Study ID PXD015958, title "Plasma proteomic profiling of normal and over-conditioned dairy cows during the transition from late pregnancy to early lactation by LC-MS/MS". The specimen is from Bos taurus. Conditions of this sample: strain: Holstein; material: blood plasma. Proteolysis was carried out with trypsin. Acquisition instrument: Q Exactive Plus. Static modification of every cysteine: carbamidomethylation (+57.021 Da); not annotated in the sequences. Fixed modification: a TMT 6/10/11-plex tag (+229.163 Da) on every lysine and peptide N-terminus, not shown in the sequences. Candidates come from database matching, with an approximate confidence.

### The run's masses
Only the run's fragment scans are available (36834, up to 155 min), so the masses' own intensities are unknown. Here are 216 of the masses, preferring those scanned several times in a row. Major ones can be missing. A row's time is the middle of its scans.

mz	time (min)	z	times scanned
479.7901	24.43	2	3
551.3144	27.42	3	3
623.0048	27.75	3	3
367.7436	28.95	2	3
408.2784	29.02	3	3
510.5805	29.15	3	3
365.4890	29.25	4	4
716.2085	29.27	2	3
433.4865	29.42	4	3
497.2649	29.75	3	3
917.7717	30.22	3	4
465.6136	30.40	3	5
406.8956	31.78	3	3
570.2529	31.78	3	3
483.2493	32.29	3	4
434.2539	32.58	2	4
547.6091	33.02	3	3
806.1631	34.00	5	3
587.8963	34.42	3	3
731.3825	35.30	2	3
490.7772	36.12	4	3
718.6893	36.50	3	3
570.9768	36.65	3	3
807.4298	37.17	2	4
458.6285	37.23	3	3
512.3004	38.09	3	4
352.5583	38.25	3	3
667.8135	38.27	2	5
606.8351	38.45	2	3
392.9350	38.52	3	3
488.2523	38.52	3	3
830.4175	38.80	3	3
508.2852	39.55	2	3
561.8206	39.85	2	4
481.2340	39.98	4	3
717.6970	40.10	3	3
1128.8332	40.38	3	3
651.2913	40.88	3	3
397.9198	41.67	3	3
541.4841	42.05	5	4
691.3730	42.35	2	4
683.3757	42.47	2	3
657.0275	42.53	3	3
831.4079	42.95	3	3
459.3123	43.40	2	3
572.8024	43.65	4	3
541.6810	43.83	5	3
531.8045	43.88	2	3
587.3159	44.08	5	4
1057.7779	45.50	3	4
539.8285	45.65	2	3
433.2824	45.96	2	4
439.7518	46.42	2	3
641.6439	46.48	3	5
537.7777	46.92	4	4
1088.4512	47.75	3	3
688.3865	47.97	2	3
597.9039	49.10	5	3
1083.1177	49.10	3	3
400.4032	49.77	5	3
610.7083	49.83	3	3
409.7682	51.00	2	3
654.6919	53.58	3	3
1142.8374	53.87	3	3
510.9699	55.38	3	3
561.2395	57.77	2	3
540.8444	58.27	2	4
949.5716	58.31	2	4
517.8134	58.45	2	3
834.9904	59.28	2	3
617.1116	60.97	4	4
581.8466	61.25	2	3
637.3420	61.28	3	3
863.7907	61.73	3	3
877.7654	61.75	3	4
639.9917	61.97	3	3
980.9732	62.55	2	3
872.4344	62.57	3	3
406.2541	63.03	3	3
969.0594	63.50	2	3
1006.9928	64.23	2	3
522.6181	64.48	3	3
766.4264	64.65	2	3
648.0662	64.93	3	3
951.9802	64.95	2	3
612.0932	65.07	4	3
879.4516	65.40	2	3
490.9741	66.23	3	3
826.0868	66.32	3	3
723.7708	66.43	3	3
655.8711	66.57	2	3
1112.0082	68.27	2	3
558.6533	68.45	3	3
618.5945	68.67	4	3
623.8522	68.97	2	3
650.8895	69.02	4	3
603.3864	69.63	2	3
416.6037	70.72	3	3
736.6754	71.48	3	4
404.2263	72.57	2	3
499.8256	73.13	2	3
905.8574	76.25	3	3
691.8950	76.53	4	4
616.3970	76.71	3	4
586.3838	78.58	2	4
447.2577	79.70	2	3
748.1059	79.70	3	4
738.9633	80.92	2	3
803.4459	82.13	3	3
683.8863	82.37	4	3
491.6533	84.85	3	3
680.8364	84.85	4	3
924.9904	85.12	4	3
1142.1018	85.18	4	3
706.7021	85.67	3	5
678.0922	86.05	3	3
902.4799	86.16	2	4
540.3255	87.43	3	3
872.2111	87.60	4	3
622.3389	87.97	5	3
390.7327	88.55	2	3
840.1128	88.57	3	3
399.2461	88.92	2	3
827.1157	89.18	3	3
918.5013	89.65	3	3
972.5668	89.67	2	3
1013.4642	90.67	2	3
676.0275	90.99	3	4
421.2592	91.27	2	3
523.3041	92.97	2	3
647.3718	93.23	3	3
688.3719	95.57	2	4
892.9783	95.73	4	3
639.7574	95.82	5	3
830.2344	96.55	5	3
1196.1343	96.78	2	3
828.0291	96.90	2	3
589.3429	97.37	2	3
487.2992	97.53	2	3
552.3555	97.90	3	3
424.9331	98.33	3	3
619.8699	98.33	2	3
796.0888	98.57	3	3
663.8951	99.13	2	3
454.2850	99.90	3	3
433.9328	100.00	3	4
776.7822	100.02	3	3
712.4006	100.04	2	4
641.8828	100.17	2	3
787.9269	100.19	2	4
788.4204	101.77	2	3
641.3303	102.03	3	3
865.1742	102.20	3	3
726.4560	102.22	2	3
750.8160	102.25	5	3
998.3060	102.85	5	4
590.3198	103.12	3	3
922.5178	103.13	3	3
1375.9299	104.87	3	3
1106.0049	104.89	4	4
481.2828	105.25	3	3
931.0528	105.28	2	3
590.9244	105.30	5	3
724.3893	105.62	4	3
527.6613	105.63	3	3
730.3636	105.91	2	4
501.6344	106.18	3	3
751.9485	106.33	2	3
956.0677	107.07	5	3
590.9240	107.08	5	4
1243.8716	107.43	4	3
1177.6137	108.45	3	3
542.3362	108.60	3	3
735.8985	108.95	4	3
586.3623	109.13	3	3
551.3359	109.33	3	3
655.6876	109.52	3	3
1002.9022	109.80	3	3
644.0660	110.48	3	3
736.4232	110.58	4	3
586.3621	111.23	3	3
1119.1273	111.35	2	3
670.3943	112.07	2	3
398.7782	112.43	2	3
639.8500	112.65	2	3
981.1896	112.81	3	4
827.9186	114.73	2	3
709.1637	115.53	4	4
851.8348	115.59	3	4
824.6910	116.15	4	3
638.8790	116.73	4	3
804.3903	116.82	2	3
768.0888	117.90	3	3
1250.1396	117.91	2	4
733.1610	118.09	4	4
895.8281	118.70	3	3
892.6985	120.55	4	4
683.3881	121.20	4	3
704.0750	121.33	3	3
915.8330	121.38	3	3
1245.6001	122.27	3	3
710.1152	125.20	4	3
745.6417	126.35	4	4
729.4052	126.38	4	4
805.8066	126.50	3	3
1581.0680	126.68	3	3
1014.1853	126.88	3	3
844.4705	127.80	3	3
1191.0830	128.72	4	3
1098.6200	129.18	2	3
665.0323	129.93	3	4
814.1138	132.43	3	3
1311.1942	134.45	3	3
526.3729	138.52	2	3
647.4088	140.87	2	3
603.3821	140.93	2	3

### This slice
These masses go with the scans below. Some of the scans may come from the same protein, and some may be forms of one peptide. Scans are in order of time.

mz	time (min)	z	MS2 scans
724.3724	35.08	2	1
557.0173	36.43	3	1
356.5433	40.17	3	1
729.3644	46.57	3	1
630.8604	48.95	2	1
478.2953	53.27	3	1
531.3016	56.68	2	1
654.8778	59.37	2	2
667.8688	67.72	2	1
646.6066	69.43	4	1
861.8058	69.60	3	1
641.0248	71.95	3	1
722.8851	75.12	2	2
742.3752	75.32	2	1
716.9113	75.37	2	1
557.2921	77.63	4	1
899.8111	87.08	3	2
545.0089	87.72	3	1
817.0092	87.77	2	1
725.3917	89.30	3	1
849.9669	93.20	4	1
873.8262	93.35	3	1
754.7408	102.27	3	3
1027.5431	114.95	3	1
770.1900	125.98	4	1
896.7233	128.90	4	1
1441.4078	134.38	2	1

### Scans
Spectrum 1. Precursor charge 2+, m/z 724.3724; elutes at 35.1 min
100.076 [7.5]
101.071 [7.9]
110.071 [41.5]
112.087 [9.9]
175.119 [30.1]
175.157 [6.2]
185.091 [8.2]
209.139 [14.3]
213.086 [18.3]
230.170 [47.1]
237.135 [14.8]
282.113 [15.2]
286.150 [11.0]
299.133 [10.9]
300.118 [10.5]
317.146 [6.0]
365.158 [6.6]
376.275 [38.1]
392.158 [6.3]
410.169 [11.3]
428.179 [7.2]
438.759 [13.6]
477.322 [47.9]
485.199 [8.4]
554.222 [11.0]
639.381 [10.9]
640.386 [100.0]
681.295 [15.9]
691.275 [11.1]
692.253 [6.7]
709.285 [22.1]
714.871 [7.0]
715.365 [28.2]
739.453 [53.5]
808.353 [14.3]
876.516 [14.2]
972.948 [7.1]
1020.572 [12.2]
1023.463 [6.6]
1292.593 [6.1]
Peaks accounted for: no assignments
Plausible peptides: none found

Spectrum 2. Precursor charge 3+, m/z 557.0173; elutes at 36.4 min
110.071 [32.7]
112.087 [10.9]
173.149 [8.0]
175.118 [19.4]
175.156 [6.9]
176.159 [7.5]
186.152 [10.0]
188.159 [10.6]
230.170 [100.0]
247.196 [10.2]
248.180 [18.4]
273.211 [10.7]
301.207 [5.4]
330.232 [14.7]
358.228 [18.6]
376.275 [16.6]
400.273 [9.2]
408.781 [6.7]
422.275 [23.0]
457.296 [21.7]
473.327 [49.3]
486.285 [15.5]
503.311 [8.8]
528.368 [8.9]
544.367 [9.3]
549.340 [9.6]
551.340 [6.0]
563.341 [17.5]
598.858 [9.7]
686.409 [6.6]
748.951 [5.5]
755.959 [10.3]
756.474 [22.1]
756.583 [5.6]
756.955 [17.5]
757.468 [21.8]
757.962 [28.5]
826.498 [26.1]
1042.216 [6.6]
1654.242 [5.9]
Peaks accounted for:
- 376.275: y1 +K
- 473.327: y2 +P
- 544.367: y3 +A
- 826.498: y6 +PGQ
- 358.228: b1 +Q
- 486.285: b2 +Q
- 422.275: b3++ +K
- 563.341: b6++ +PGQ
- 598.858: b7++ +A
- 330.232: a1
- 551.340: parent-NH3+++
- 230.170: whole tag
Plausible peptides:
* QQKPGQAPK - confident, 99%

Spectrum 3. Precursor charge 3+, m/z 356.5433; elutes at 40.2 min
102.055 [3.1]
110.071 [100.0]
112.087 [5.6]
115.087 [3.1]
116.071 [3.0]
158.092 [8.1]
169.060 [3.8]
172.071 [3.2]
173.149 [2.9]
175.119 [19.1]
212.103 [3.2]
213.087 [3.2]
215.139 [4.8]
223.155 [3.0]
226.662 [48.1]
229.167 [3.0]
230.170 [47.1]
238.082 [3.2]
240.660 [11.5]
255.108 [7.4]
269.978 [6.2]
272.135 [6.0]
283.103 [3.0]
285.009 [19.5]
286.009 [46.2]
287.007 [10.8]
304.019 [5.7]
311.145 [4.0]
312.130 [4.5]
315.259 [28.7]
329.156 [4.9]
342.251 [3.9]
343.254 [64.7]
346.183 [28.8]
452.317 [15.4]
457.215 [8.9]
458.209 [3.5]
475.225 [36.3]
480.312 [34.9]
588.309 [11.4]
Peaks accounted for:
- 175.119: y1 +R
- 346.183: y3 +GN
- 475.225: y4 +E
- 588.309: y5 +L
- 343.254: b1 +L
- 480.312: b2 +H
- 240.660: b2++
- 158.092: y1-NH3
- 272.135: y2-NH3
- 329.156: y3-NH3
- 457.215: y4-H2O
- 315.259: a1
- 452.317: a2
- 172.071: int(GN)
- 102.055: imm E
- 110.071: imm H
- 112.087: imm R-NH3
- 230.170: whole tag
Plausible peptides:
* LHLEGNR - confident, 99%

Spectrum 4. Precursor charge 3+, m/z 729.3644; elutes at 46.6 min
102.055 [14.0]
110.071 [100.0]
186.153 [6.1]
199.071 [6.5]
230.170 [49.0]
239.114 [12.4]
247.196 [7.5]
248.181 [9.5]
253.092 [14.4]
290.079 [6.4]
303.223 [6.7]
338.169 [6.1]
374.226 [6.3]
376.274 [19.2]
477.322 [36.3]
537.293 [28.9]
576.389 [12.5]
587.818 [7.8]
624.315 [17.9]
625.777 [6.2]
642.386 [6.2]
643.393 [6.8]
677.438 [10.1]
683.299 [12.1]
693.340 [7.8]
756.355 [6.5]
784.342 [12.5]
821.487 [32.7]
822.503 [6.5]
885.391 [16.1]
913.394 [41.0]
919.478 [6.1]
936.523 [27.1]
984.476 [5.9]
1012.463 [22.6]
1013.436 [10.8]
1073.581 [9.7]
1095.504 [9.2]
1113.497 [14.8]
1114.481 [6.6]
Peaks accounted for:
- 376.274: y1 +K
- 477.322: y2 +T
- 576.389: y3 +V
- 677.438: y4 +T
- 821.487: y6 +GS
- 936.523: y7 +D
- 1073.581: y8 +H
- 587.818: y9++ +T
- 374.226: b2 +GS
- 537.293: b3 +Y
- 624.315: b4 +S
- 784.342: b5 +C
- 913.394: b6 +E
- 1012.463: b7 +V
- 1113.497: b8 +T
- 625.777: b9++ +H
- 683.299: b10++ +D
- 919.478: y7-NH3
- 1095.504: b8-H2O
- 756.355: a5
- 885.391: a6
- 239.114: int(TH)
- 253.092: int(HD)
- 290.079: int(CE)
- 102.055: imm E
- 110.071: imm H
- 230.170: whole tag
Plausible peptides:
* GSYSCEVTHDGSTVTK - leaning, 75%

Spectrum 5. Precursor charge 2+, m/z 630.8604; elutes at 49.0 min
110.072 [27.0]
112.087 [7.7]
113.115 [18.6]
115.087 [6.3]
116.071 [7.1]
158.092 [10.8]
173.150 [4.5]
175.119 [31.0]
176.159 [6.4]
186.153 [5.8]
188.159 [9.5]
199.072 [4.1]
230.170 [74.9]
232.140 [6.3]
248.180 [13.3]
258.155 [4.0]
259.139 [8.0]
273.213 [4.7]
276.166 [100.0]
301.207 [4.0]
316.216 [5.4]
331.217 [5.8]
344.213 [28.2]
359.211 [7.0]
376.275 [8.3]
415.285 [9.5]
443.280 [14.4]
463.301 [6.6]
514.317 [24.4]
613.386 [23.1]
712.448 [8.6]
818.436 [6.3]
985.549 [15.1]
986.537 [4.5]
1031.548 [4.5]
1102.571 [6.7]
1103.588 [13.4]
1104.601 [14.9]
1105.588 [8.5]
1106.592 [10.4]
Peaks accounted for:
- 175.119: y1 +R
- 276.166: y2 +T
- 818.436: y8
- 344.213: b1 +N
- 443.280: b2 +V
- 514.317: b3 +A
- 613.386: b4 +V
- 712.448: b5 +V
- 985.549: b8 +TGD
- 158.092: y1-NH3
- 258.155: y2-H2O
- 259.139: y2-NH3
- 316.216: a1
- 415.285: a2
- 112.087: imm R-NH3
- 230.170: whole tag
Plausible peptides:
* NVAVVTGDTR - confident, 99%

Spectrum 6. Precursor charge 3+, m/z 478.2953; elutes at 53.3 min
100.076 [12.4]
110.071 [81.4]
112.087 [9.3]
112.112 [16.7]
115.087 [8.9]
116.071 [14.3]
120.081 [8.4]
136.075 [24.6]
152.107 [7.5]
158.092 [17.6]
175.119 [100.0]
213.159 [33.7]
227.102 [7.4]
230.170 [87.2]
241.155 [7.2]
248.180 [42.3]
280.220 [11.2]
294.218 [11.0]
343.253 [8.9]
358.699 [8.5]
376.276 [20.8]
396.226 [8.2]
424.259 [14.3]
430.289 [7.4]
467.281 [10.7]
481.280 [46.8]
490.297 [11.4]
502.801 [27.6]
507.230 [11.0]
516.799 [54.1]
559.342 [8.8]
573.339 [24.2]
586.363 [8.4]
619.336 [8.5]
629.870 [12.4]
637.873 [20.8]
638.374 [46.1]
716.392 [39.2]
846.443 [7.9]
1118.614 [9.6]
Peaks accounted for:
- 175.119: y1 +R
- 586.363: y5
- 846.443: y7 +ME
- 294.218: b1++ +K
- 424.259: b3++ +ME
- 481.280: b4++ +N
- 516.799: b5++ +A
- 573.339: b6++ +L
- 158.092: y1-NH3
- 112.087: imm R-NH3
- 230.170: whole tag
Plausible peptides:
* KMENALIR - confident, 99%

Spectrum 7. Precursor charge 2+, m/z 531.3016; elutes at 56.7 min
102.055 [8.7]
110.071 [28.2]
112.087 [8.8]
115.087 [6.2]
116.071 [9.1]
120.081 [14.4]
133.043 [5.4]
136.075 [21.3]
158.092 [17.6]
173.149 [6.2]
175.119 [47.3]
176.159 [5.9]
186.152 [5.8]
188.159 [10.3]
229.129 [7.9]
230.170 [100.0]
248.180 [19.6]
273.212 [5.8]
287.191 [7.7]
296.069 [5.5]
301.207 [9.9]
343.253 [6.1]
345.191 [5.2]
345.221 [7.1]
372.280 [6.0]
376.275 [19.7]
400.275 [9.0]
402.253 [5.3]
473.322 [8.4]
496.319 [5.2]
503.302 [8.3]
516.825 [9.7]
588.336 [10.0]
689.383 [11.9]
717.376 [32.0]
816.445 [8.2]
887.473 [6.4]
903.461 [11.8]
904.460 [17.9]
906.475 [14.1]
Peaks accounted for:
- 175.119: y1 +R
- 345.221: y3 +VA
- 287.191: b1 +G
- 400.275: b2 +L
- 588.336: b4 +MG
- 717.376: b5 +E
- 816.445: b6 +V
- 887.473: b7 +A
- 158.092: y1-NH3
- 229.129: y2-NH3
- 372.280: a2
- 689.383: a5
- 102.055: imm E
- 112.087: imm R-NH3
- 230.170: whole tag
Plausible peptides:
* GLMGEVAR - confident, 99%

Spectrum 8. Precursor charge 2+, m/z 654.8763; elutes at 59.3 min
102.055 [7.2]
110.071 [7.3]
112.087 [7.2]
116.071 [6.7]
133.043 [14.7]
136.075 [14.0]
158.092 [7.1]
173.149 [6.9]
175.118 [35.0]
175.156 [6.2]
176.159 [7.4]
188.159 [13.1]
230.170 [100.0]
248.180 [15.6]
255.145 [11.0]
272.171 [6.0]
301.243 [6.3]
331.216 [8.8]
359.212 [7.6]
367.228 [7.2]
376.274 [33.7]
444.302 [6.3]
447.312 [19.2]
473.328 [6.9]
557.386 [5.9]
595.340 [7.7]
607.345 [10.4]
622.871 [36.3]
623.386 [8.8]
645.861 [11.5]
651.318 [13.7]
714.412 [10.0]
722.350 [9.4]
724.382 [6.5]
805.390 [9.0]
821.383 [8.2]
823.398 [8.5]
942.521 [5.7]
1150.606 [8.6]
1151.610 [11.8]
Peaks accounted for:
- 175.118: y1 +R
- 272.171: y2 +P
- 714.412: y6
- 942.521: y8 +ID
- 367.228: b1 +H
- 595.340: b3 +ID
- 724.382: b4 +E
- 158.092: y1-NH3
- 255.145: y2-NH3
- 102.055: imm E
- 110.071: imm H
- 112.087: imm R-NH3
- 230.170: whole tag
Plausible peptides:
* HIDELSLPR - confident, 99%

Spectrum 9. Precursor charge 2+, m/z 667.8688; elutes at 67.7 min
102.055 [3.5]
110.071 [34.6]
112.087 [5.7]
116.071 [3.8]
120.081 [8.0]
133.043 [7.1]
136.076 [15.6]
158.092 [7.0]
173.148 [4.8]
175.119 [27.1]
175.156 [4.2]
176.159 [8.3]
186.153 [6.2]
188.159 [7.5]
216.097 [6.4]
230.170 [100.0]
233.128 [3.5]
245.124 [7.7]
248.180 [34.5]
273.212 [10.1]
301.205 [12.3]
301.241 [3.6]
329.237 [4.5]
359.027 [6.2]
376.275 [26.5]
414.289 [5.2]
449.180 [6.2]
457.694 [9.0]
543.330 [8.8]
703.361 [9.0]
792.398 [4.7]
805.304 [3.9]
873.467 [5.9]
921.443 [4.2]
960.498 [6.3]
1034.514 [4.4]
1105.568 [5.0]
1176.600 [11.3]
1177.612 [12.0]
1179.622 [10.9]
Peaks accounted for:
- 175.119: y1 +R
- 792.398: y7
- 921.443: y8 +E
- 1034.514: y9 +L
- 301.205: b1 +A
- 414.289: b2 +L
- 543.330: b3 +E
- 703.361: b4 +C
- 873.467: b6 +LG
- 960.498: b7 +S
- 158.092: y1-NH3
- 245.124: y2-NH3
- 273.212: a1
- 102.055: imm E
- 112.087: imm R-NH3
- 133.043: imm C(cam)
- 230.170: whole tag
Plausible peptides:
* ALECLGSISR - leaning, 75%

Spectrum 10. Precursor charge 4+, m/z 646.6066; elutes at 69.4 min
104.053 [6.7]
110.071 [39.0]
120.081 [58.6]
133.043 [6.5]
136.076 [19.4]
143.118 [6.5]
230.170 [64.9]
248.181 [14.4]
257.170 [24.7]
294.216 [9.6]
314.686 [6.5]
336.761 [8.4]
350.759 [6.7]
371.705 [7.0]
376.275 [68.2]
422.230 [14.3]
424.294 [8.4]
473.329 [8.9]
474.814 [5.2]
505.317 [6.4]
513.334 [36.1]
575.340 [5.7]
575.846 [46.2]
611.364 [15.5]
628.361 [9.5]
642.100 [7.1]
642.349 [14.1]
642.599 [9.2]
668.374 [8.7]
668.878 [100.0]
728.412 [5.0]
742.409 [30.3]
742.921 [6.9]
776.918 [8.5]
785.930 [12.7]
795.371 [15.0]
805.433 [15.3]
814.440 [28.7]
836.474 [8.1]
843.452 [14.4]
Peaks accounted for:
- 376.275: y1 +K
- 513.334: y2 +H
- 257.170: y2++
- 628.361: y3 +D
- 314.686: y3++
- 742.409: y4 +N
- 371.705: y4++
- 843.452: y5 +T
- 422.230: y5++
- 294.216: b1++ +K
- 350.759: b2++ +I
- 424.294: b3++ +F
- 474.814: b4++ +T
- 575.846: b6++ +SD
- 611.364: b7++ +A
- 668.878: b8++ +D
- 785.930: b10++ +FS
- 814.440: b11++ +G
- 776.918: b10-H2O++
- 805.433: b11-H2O++
- 642.100: parent-H2O++++
- 642.349: parent-NH3++++
- 110.071: imm H
- 120.081: imm F
- 230.170: whole tag
- 642.599: parent-NH3++++ isotope
Plausible peptides:
* KIFTSDADFSGITNDHK - confident, 99%

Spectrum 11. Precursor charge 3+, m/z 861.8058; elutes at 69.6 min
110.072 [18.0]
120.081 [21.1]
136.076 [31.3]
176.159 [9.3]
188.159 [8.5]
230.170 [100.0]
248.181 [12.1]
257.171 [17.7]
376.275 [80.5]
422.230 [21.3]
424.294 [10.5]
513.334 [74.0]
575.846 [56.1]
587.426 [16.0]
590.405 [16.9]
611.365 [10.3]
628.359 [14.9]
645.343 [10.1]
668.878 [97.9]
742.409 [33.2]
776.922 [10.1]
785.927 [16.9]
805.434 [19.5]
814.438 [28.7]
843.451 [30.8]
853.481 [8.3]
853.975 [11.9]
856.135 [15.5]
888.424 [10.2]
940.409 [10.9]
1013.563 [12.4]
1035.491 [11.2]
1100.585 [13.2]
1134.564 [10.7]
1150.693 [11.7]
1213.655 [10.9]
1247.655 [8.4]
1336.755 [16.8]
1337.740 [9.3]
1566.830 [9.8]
The same neutral mass as scan 10, at another charge and at about the same time. Shared peaks include that scan's b11++, y1, y2, y2++, y3, y4, y5 and y5++.
Peaks accounted for:
- 376.275: y1 +K
- 513.334: y2 +H
- 257.171: y2++
- 628.359: y3 +D
- 742.409: y4 +N
- 843.451: y5 +T
- 422.230: y5++
- 1013.563: y7 +GI
- 1100.585: y8 +S
- 1247.655: y9 +F
- 587.426: b1 +K
- 424.294: b3++ +IF
- 1150.693: b6 +TSD
- 575.846: b6++
- 611.365: b7++ +A
- 1336.755: b8 +D
- 668.878: b8++
- 785.927: b10++ +FS
- 814.438: b11++ +G
- 776.922: b10-H2O++
- 805.434: b11-H2O++
- 856.135: parent-NH3+++
- 110.072: imm H
- 120.081: imm F
- 230.170: whole tag
Plausible peptides:
* KIFTSDADFSGITNDHK - confident, 99%
Likely also present: TNAENEFVTIK (2+, m/z 862.49): y3 590.405, b4 645.343, b6 888.424, b7 1035.491, b8 1134.564

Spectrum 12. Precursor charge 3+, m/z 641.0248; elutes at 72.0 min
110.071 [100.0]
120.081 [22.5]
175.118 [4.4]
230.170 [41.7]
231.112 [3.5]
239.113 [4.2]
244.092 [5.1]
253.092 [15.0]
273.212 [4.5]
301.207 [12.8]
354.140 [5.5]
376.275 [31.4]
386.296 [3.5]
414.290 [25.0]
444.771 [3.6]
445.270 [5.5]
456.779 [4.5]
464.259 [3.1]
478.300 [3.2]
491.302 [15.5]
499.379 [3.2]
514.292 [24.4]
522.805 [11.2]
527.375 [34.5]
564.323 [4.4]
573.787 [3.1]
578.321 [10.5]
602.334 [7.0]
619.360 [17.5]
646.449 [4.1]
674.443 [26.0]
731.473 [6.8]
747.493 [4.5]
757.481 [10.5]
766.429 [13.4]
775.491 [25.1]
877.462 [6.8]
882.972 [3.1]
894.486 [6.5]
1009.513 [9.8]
Peaks accounted for:
- 376.275: y1 +K
- 491.302: y2 +D
- 619.360: y3 +Q
- 766.429: y4 +F
- 894.486: y5 +Q
- 1009.513: y6 +D
- 573.787: y7++ +H
- 301.207: b1 +A
- 414.290: b2 +L
- 527.375: b3 +L
- 674.443: b4 +F
- 775.491: b5 +T
- 456.779: b6++ +H
- 514.292: b7++ +D
- 578.321: b8++ +Q
- 602.334: y3-NH3
- 877.462: y5-NH3
- 757.481: b5-H2O
- 273.212: a1
- 386.296: a2
- 499.379: a3
- 646.449: a4
- 747.493: a5
- 239.113: int(TH)
- 244.092: int(DQ)
- 253.092: int(HD)
- 354.140: int(THD)
- 110.071: imm H
- 120.081: imm F
- 230.170: whole tag
Plausible peptides:
* ALLFTHDQFQDK - confident, 99%

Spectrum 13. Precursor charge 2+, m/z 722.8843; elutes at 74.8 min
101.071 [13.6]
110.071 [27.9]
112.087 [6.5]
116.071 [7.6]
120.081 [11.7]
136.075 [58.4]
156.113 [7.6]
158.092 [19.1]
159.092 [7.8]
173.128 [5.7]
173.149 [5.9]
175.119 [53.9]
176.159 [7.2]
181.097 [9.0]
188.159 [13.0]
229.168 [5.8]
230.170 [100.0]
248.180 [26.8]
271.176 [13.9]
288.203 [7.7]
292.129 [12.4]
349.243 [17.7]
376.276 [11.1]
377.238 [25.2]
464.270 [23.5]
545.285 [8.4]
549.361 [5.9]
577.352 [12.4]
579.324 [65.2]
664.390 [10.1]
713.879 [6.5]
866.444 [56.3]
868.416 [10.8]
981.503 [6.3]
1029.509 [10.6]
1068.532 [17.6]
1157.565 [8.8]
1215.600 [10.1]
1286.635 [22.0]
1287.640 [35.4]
Peaks accounted for:
- 175.119: y1 +R
- 288.203: y2 +L
- 579.324: y4 +YQ
- 868.416: y7 +SSD
- 981.503: y8 +I
- 1068.532: y9 +S
- 377.238: b1 +F
- 464.270: b2 +S
- 577.352: b3 +I
- 664.390: b4 +S
- 866.444: b6 +SD
- 1029.509: b7 +Y
- 1157.565: b8 +Q
- 158.092: y1-NH3
- 271.176: y2-NH3
- 349.243: a1
- 549.361: a3
- 713.879: parent-H2O++
- 292.129: int(YQ)
- 101.071: imm Q
- 112.087: imm R-NH3
- 120.081: imm F
- 136.075: imm Y
- 230.170: whole tag
Plausible peptides:
* FSISSDYQLR - confident, 99%

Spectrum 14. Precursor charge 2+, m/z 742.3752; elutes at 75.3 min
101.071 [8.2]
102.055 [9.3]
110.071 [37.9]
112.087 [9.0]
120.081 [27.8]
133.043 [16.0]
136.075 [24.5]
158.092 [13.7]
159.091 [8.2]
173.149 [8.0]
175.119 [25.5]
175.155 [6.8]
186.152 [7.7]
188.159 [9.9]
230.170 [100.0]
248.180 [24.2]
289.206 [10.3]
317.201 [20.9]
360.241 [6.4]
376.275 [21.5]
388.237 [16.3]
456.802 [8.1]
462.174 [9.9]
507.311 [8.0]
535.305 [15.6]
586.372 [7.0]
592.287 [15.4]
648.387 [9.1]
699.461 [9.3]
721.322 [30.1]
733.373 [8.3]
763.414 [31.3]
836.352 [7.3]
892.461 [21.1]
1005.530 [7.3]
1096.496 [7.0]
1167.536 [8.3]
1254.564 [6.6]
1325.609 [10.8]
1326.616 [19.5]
Peaks accounted for:
- 175.119: y1 +R
- 592.287: y5
- 721.322: y6 +E
- 836.352: y7 +D
- 1096.496: y9 +FI
- 1167.536: y10 +A
- 317.201: b1 +S
- 388.237: b2 +A
- 535.305: b3 +F
- 648.387: b4 +I
- 763.414: b5 +D
- 892.461: b6 +E
- 1005.530: b7 +L
- 158.092: y1-NH3
- 462.174: y4-NH3
- 289.206: a1
- 360.241: a2
- 507.311: a3
- 733.373: parent-H2O++
- 102.055: imm E
- 112.087: imm R-NH3
- 120.081: imm F
- 133.043: imm C(cam)
- 230.170: whole tag
Plausible peptides:
* SAFIDELCGSR - confident, 99%

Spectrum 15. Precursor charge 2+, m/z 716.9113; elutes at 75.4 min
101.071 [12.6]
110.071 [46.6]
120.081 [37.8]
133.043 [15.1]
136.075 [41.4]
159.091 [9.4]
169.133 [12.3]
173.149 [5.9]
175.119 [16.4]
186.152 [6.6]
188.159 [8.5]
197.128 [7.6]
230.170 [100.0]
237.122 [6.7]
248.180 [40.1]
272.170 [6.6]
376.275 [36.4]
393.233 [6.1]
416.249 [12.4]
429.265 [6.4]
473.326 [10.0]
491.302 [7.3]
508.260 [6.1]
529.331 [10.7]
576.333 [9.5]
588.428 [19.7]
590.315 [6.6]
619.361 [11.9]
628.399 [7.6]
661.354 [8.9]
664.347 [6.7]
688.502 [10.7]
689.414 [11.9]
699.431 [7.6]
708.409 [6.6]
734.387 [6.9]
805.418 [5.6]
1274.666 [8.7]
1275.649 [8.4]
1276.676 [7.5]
Peaks accounted for:
- 376.275: y1 +K
- 491.302: y2 +N(deam)
- 734.387: y4 +NE
- 805.418: y5 +A
- 416.249: b1 +W
- 529.331: b2 +L
- 628.399: b3 +V
- 699.431: b4 +A
- 159.091: imm W
- 230.170: whole tag
Plausible peptides:
* WLVANEN(deam)K - fairly confident, 90%
* WLVAN(deam)ENK - doubtful, 10%

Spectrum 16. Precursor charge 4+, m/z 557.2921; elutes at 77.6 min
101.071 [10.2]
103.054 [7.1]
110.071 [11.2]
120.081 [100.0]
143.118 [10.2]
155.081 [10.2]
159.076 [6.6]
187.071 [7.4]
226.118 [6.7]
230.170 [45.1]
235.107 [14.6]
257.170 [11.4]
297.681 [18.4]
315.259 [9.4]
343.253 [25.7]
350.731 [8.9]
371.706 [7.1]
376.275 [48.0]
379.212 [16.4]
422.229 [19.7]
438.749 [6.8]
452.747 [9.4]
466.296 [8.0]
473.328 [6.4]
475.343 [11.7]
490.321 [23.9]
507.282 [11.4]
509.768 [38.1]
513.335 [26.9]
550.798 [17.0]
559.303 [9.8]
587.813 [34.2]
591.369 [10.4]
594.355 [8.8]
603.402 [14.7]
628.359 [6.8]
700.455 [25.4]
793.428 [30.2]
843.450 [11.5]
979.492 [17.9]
Compared with scan 11, the neutral mass is about 357.26 Da lighter. The peaks in common include that scan's y1, y2, y2++, y3, y5 and y5++. Shifted by that mass: that scan's b6 to 793.428 (b5 here), b8 to 979.492 (b7 here).
Peaks accounted for:
- 376.275: y1 +K
- 513.335: y2 +H
- 257.170: y2++
- 628.359: y3 +D
- 371.706: y4++ +N
- 843.450: y5 +T
- 422.229: y5++
- 507.282: y7++ +GI
- 550.798: y8++ +S
- 343.253: b1 +I
- 490.321: b2 +F
- 591.369: b3 +T
- 793.428: b5 +SD
- 979.492: b7 +AD
- 315.259: a1
- 159.076: int(DA-CO)
- 187.071: int(DA)
- 235.107: int(FS)
- 110.071: imm H
- 120.081: imm F
- 230.170: whole tag
Plausible peptides:
* IFTSDADFSGITNDHK - confident, 99%

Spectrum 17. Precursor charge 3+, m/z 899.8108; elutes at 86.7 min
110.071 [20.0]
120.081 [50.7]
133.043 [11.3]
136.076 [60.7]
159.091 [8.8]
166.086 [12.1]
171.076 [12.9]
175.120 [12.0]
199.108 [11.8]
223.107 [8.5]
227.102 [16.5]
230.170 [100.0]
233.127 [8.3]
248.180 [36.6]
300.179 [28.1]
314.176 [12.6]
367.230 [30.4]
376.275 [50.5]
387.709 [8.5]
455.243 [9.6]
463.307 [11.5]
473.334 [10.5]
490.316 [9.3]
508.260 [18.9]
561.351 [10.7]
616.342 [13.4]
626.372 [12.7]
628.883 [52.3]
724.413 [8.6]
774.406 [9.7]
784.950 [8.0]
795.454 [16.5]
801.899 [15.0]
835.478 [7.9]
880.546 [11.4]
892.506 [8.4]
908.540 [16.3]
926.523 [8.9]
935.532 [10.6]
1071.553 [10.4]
Peaks accounted for:
- 175.120: y1 +R
- 387.709: y7++
- 230.170: whole tag
Plausible peptides:
* VQEELMRELGAGQRPSLGDRAR - tentative, 55%
* LDGFPPGRPSLDNLDQICLPSR with an M+1 precursor - doubtful, 5%

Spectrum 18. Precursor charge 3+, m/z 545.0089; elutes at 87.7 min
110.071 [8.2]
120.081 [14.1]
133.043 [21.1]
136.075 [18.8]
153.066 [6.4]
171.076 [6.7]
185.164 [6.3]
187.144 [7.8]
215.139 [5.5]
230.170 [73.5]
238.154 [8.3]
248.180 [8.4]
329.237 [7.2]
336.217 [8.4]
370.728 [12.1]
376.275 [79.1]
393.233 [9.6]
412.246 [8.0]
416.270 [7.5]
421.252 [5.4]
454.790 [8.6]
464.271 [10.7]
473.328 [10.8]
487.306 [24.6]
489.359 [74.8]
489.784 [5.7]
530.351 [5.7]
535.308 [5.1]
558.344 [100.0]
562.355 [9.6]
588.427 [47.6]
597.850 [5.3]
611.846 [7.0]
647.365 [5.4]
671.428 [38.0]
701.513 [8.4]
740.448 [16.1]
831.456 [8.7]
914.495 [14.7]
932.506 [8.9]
Peaks accounted for:
- 376.275: y1 +K
- 489.359: y2 +L
- 588.427: y3 +V
- 701.513: y4 +L
- 329.237: b1 +V
- 416.270: b2 +S
- 487.306: b3 +A
- 558.344: b4 +A
- 671.428: b5 +L
- 831.456: b6 +C
- 932.506: b7 +T
- 914.495: b7-H2O
- 530.351: a4
- 187.144: int(TL-CO)
- 215.139: int(TL)
- 133.043: imm C(cam)
- 230.170: whole tag
Plausible peptides:
* VSAALCTLVLK - confident, 99%

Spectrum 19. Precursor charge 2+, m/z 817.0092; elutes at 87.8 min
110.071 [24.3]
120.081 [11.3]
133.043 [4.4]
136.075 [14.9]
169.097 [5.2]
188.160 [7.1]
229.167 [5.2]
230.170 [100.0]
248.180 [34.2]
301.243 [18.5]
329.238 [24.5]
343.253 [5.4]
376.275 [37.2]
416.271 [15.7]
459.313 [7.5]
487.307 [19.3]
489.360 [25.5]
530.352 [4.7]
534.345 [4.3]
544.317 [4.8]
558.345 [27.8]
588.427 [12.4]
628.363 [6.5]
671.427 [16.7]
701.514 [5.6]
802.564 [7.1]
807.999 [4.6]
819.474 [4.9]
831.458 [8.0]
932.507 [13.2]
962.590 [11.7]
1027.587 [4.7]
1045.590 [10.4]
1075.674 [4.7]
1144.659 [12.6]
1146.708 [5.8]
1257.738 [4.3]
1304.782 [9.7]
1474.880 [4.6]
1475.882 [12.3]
The same neutral mass as scan 18, at another charge and at about the same time. The peaks in common include that scan's b4, b5, b6, b7, y1, y2, y3 and y4.
Peaks accounted for:
- 376.275: y1 +K
- 489.360: y2 +L
- 588.427: y3 +V
- 701.514: y4 +L
- 802.564: y5 +T
- 962.590: y6 +C
- 1075.674: y7 +L
- 1146.708: y8 +A
- 1304.782: y10 +SA
- 329.238: b1 +V
- 416.271: b2 +S
- 487.307: b3 +A
- 558.345: b4 +A
- 671.427: b5 +L
- 831.458: b6 +C
- 932.507: b7 +T
- 1045.590: b8 +L
- 1144.659: b9 +V
- 1257.738: b10 +L
- 1027.587: b8-H2O
- 301.243: a1
- 459.313: a3
- 530.352: a4
- 807.999: parent-H2O++
- 133.043: imm C(cam)
- 230.170: whole tag
Plausible peptides:
* VSAALCTLVLK - confident, 99%

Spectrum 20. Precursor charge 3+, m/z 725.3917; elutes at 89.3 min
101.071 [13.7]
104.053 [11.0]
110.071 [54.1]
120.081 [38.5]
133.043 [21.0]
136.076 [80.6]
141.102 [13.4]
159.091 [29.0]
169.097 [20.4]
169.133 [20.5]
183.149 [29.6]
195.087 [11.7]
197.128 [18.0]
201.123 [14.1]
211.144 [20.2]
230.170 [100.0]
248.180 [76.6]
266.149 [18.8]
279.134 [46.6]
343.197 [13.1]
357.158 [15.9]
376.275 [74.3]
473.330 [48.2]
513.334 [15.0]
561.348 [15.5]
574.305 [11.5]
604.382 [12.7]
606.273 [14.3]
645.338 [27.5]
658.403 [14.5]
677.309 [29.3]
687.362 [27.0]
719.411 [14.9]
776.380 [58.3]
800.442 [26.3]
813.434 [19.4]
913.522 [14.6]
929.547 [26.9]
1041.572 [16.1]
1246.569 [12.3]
Peaks accounted for:
- 376.275: y1 +K
- 604.382: y3 +LD
- 719.411: y4 +D
- 929.547: y6 +PL
- 606.273: b3 +SCE
- 677.309: b4 +A
- 776.380: b5 +V
- 357.158: int(PVC)
- 133.043: imm C(cam)
- 230.170: whole tag
Plausible peptides:
* SCEAVPVCLPLDLDK - confident, 99%

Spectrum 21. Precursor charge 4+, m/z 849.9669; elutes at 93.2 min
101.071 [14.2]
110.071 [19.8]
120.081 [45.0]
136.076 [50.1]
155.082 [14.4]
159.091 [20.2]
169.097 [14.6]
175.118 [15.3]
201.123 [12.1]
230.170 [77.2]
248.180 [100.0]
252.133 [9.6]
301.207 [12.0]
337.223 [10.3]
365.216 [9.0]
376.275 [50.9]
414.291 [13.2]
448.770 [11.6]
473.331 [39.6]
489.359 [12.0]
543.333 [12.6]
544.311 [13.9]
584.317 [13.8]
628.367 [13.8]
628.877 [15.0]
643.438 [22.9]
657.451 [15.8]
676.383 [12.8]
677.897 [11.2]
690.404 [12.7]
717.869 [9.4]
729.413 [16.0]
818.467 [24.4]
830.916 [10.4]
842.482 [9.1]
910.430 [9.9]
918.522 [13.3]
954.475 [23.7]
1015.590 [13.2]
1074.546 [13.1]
Peaks accounted for:
- 376.275: y1 +K
- 489.359: y2 +I
- 1015.590: y7
- 690.404: y11++
- 301.207: b1 +A
- 910.430: b6
- 717.869: b12++
- 830.916: b14++ +PE
- 252.133: int(PPG)
- 365.216: int(PPGL)
- 101.071: imm Q
- 110.071: imm H
- 120.081: imm F
- 230.170: whole tag
Plausible peptides:
* ACPSHQPGISLGPELPFPPGLPTVDNIK - fairly confident, 90%

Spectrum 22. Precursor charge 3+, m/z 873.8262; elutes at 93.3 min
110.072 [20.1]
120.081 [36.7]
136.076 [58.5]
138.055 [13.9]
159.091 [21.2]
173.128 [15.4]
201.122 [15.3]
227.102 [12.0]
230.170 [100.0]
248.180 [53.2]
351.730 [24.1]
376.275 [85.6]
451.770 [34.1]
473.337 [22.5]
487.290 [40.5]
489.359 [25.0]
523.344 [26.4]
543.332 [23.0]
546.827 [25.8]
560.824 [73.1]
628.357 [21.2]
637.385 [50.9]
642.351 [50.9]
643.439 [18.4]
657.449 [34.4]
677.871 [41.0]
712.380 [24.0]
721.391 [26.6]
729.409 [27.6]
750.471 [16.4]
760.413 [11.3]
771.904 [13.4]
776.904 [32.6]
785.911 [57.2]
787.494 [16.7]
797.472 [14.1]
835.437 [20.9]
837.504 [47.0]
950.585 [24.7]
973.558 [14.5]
Peaks accounted for:
- 376.275: y1 +K
- 523.344: y2 +F
- 637.385: y3 +N
- 750.471: y4 +I
- 837.504: y5 +S
- 950.585: y6 +L
- 351.730: b2++ +KD
- 451.770: b4++ +AE
- 487.290: b5++ +A
- 560.824: b6++ +F
- 642.351: b7++ +Y
- 677.871: b8++ +A
- 721.391: b9++ +S
- 785.911: b10++ +E
- 835.437: b11++ +V
- 712.380: b9-H2O++
- 776.904: b10-H2O++
- 173.128: int(LS-CO)
- 201.122: int(LS)
- 120.081: imm F
- 136.076: imm Y
- 230.170: whole tag
Plausible peptides:
* KDAEAFYASEVLSINFK - confident, 99%

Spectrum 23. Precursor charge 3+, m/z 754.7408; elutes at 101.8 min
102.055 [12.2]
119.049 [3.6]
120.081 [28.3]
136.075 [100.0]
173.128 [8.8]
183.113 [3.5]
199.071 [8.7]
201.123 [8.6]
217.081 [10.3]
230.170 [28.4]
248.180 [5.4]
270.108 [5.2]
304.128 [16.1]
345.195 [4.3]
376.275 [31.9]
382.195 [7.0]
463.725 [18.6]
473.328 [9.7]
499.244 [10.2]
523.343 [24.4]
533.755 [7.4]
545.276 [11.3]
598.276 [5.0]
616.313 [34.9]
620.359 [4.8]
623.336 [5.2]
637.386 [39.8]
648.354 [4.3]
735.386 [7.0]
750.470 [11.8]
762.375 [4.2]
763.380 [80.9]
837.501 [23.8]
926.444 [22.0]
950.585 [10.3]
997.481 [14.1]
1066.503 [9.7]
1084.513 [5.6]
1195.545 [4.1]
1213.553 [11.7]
Compared with scan 22, this peptide measures about 357.26 Da lighter. Shared peaks include that scan's y1, y2, y3, y4, y5 and y6.
Peaks accounted for:
- 376.275: y1 +K
- 523.343: y2 +F
- 637.386: y3 +N
- 750.470: y4 +I
- 837.501: y5 +S
- 950.585: y6 +L
- 345.195: b1 +D
- 545.276: b3 +AE
- 616.313: b4 +A
- 763.380: b5 +F
- 926.444: b6 +Y
- 997.481: b7 +A
- 1084.513: b8 +S
- 1213.553: b9 +E
- 620.359: y3-NH3
- 1066.503: b8-H2O
- 1195.545: b9-H2O
- 735.386: a5
- 173.128: int(LS-CO)
- 183.113: int(LS-H2O)
- 199.071: int(SE-H2O)
- 201.123: int(LS)
- 217.081: int(SE)
- 102.055: imm E
- 120.081: imm F
- 136.075: imm Y
- 230.170: whole tag
Plausible peptides:
* DAEAFYASEVLSINFK - confident, 99%

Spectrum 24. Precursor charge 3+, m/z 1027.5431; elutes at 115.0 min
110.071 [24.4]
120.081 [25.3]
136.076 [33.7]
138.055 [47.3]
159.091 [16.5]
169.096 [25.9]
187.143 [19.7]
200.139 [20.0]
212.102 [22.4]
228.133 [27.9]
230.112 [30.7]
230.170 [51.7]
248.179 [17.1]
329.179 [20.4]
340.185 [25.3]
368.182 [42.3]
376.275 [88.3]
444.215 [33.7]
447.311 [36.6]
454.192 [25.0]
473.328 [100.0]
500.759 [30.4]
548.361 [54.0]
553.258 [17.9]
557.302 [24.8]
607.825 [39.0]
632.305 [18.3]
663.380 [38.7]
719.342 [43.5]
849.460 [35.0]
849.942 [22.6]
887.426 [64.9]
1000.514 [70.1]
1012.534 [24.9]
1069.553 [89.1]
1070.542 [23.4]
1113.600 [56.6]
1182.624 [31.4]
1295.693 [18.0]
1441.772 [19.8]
Peaks accounted for:
- 632.305: y7
- 1113.600: b8
- 557.302: b8++
- 607.825: b9++ +T
- 110.071: imm H
- 120.081: imm F
- 230.170: whole tag
Plausible peptides:
* TFRGLDGHTPQPSEGRAAPGALGSGQAGR with an M+3 precursor - tentative, 60%

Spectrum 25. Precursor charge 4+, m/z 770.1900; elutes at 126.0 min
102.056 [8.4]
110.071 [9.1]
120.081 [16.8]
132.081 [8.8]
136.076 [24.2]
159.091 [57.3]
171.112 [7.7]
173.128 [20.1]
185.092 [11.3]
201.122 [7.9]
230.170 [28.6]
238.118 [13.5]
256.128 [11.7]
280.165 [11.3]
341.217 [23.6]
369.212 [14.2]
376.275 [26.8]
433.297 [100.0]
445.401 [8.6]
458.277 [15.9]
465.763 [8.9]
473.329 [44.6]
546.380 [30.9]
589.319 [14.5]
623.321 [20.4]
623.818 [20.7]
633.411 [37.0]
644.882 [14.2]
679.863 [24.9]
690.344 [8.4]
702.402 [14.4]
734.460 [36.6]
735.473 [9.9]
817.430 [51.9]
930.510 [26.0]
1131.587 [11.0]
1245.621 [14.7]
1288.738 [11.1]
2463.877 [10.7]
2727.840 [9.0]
Peaks accounted for:
- 376.275: y1 +K
- 433.297: y2 +G
- 930.510: y7
- 465.763: y7++
- 589.319: b3 +MVE
- 1245.621: b9
- 238.118: int(GTP-H2O)
- 256.128: int(GTP)
- 102.056: imm E
- 230.170: whole tag
Plausible peptides:
* MVEVVQN(deam)QSKKADGTPNQGK with an M+2 precursor - doubtful, 35%
* MVEVVQNQ(deam)SKKADGTPNQGK with an M+2 precursor - doubtful, 5%
* MVEVVQ(deam)NQSKKADGTPNQGK with an M+2 precursor - doubtful, 5%

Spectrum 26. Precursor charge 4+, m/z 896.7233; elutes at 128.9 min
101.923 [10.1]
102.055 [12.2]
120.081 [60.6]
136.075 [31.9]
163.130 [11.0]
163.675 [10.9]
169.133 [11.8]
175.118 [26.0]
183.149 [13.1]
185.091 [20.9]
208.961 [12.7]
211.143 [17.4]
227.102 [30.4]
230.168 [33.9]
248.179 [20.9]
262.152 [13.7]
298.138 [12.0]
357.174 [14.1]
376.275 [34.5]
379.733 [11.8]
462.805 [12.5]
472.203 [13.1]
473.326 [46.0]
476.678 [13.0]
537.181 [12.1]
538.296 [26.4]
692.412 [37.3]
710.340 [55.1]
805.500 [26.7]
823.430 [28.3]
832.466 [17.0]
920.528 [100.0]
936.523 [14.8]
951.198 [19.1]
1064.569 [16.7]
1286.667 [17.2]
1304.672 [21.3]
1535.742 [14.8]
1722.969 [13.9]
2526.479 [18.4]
Peaks accounted for:
- 175.118: y1 +R
- 262.152: y2 +S
- 538.296: y4 +YL
- 710.340: y6 +GD
- 823.430: y7 +L
- 936.523: y8 +L
- 1064.569: y10 +GA
- 1535.742: y15
- 692.412: b4
- 805.500: b5 +L
- 920.528: b6 +D
- 1304.672: b10
- 1286.667: b10-H2O
- 183.149: int(PL-CO)
- 185.091: int(SP)
- 211.143: int(PL)
- 227.102: int(PE)
- 298.138: int(PEA)
- 357.174: int(LN(deam)GA)
- 102.055: imm E
- 120.081: imm F
- 136.075: imm Y
- 230.168: whole tag
Plausible peptides:
* TFTLLDPEASPLTTAFLN(deam)GALDGALLGDYLSR with an M+1 precursor - fairly confident, 90%

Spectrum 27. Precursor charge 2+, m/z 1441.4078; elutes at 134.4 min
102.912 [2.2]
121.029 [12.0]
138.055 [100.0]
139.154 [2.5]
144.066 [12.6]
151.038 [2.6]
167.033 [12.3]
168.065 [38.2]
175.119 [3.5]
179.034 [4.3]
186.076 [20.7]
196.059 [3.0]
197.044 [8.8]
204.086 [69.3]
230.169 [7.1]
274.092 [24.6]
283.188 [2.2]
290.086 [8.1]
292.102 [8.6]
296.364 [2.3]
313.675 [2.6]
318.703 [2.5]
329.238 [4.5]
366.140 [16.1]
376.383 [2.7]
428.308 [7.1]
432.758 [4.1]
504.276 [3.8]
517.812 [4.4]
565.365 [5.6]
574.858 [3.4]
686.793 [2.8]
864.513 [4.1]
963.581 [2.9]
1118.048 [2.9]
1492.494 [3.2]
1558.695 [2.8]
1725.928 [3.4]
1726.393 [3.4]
Peaks accounted for: no assignments
Plausible peptides: unknown

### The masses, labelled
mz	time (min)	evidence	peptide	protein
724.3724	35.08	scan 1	unlabelled	-
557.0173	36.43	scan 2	QQKPGQAPK	Ig-like domain-containing protein (A0ABI0P604)
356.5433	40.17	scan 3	LHLEGNR	LRG1
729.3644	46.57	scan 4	GSYSCEVTHDGSTVTK (uncertain)	-
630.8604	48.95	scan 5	NVAVVTGDTR	ECM1
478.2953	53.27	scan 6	KMENALIR	PROS1
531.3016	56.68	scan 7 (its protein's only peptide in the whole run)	GLMGEVAR	PGLYRP2 (rests on one peptide)
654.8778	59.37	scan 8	HIDELSLPR	Endopin 2C (Q32T06)
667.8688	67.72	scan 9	ALECLGSISR (uncertain)	-
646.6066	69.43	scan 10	KIFTSDADFSGITNDHK	Endopin 2C (Q32T06)
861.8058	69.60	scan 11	KIFTSDADFSGITNDHK	Endopin 2C (Q32T06)
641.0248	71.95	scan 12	ALLFTHDQFQDK	ADIPOQ
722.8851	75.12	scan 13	FSISSDYQLR	Endopin 2C (Q32T06)
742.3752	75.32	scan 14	SAFIDELCGSR	ECM1
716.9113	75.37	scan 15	WLVANEN(deam)K (site uncertain)	LRG1
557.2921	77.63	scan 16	IFTSDADFSGITNDHK	Endopin 2C (Q32T06)
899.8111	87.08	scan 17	VQEELMRELGAGQRPSLGDRAR (uncertain)	-
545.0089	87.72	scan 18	VSAALCTLVLK	LRG1
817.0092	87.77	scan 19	VSAALCTLVLK	LRG1
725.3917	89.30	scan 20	SCEAVPVCLPLDLDK	PROS1
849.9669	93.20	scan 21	ACPSHQPGISLGPELPFPPGLPTVDNIK	ECM1
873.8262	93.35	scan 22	KDAEAFYASEVLSINFK	Endopin 2C (Q32T06)
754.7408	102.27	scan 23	DAEAFYASEVLSINFK	Endopin 2C (Q32T06)
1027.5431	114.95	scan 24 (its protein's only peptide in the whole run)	TFRGLDGHTPQPSEGRAAPGALGSGQAGR with an M+3 precursor (uncertain)	LBX2, if the peptide is right (rests on one peptide)
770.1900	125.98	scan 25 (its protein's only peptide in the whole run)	MVEVVQN(deam)QSKKADGTPNQGK with an M+2 precursor (only a guess)	RRBP1, if the peptide is right (rests on one peptide)
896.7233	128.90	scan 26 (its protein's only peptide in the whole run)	TFTLLDPEASPLTTAFLN(deam)GALDGALLGDYLSR with an M+1 precursor	PGLYRP2 (rests on one peptide)
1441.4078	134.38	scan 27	unlabelled	-

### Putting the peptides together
- Scans 3, 15, 18 and 19: 3 peptides of Leucine rich alpha-2-glycoprotein 1 (LRG1, A0AAA9TBW3). These scans cover residues 150-160, 229-235 and 325-332 of its 359 residues.
- Scans 5, 14 and 21: 3 peptides of Extracellular matrix protein 1 (ECM1, A0ABI0P3X9). These scans cover residues 317-344, 500-510 and 540-549 of its 574 residues.
- Scans 6 and 20: 2 peptides of Vitamin K-dependent protein S (PROS1, P07224). These scans cover residues 281-295 and 433-440 of its 675 residues.
- Scans 7 and 26: 2 peptides of Peptidoglycan recognition protein 1 (PGLYRP2, E1BH94). These scans cover residues 102-109 and 272-303 of its 591 residues.
- Scans 8, 10, 11, 13, 16, 22 and 23: 6 peptides of Endopin 2C (Q32T06). These scans cover residues 149-165, 300-318 and 328-344 of its 414 residues.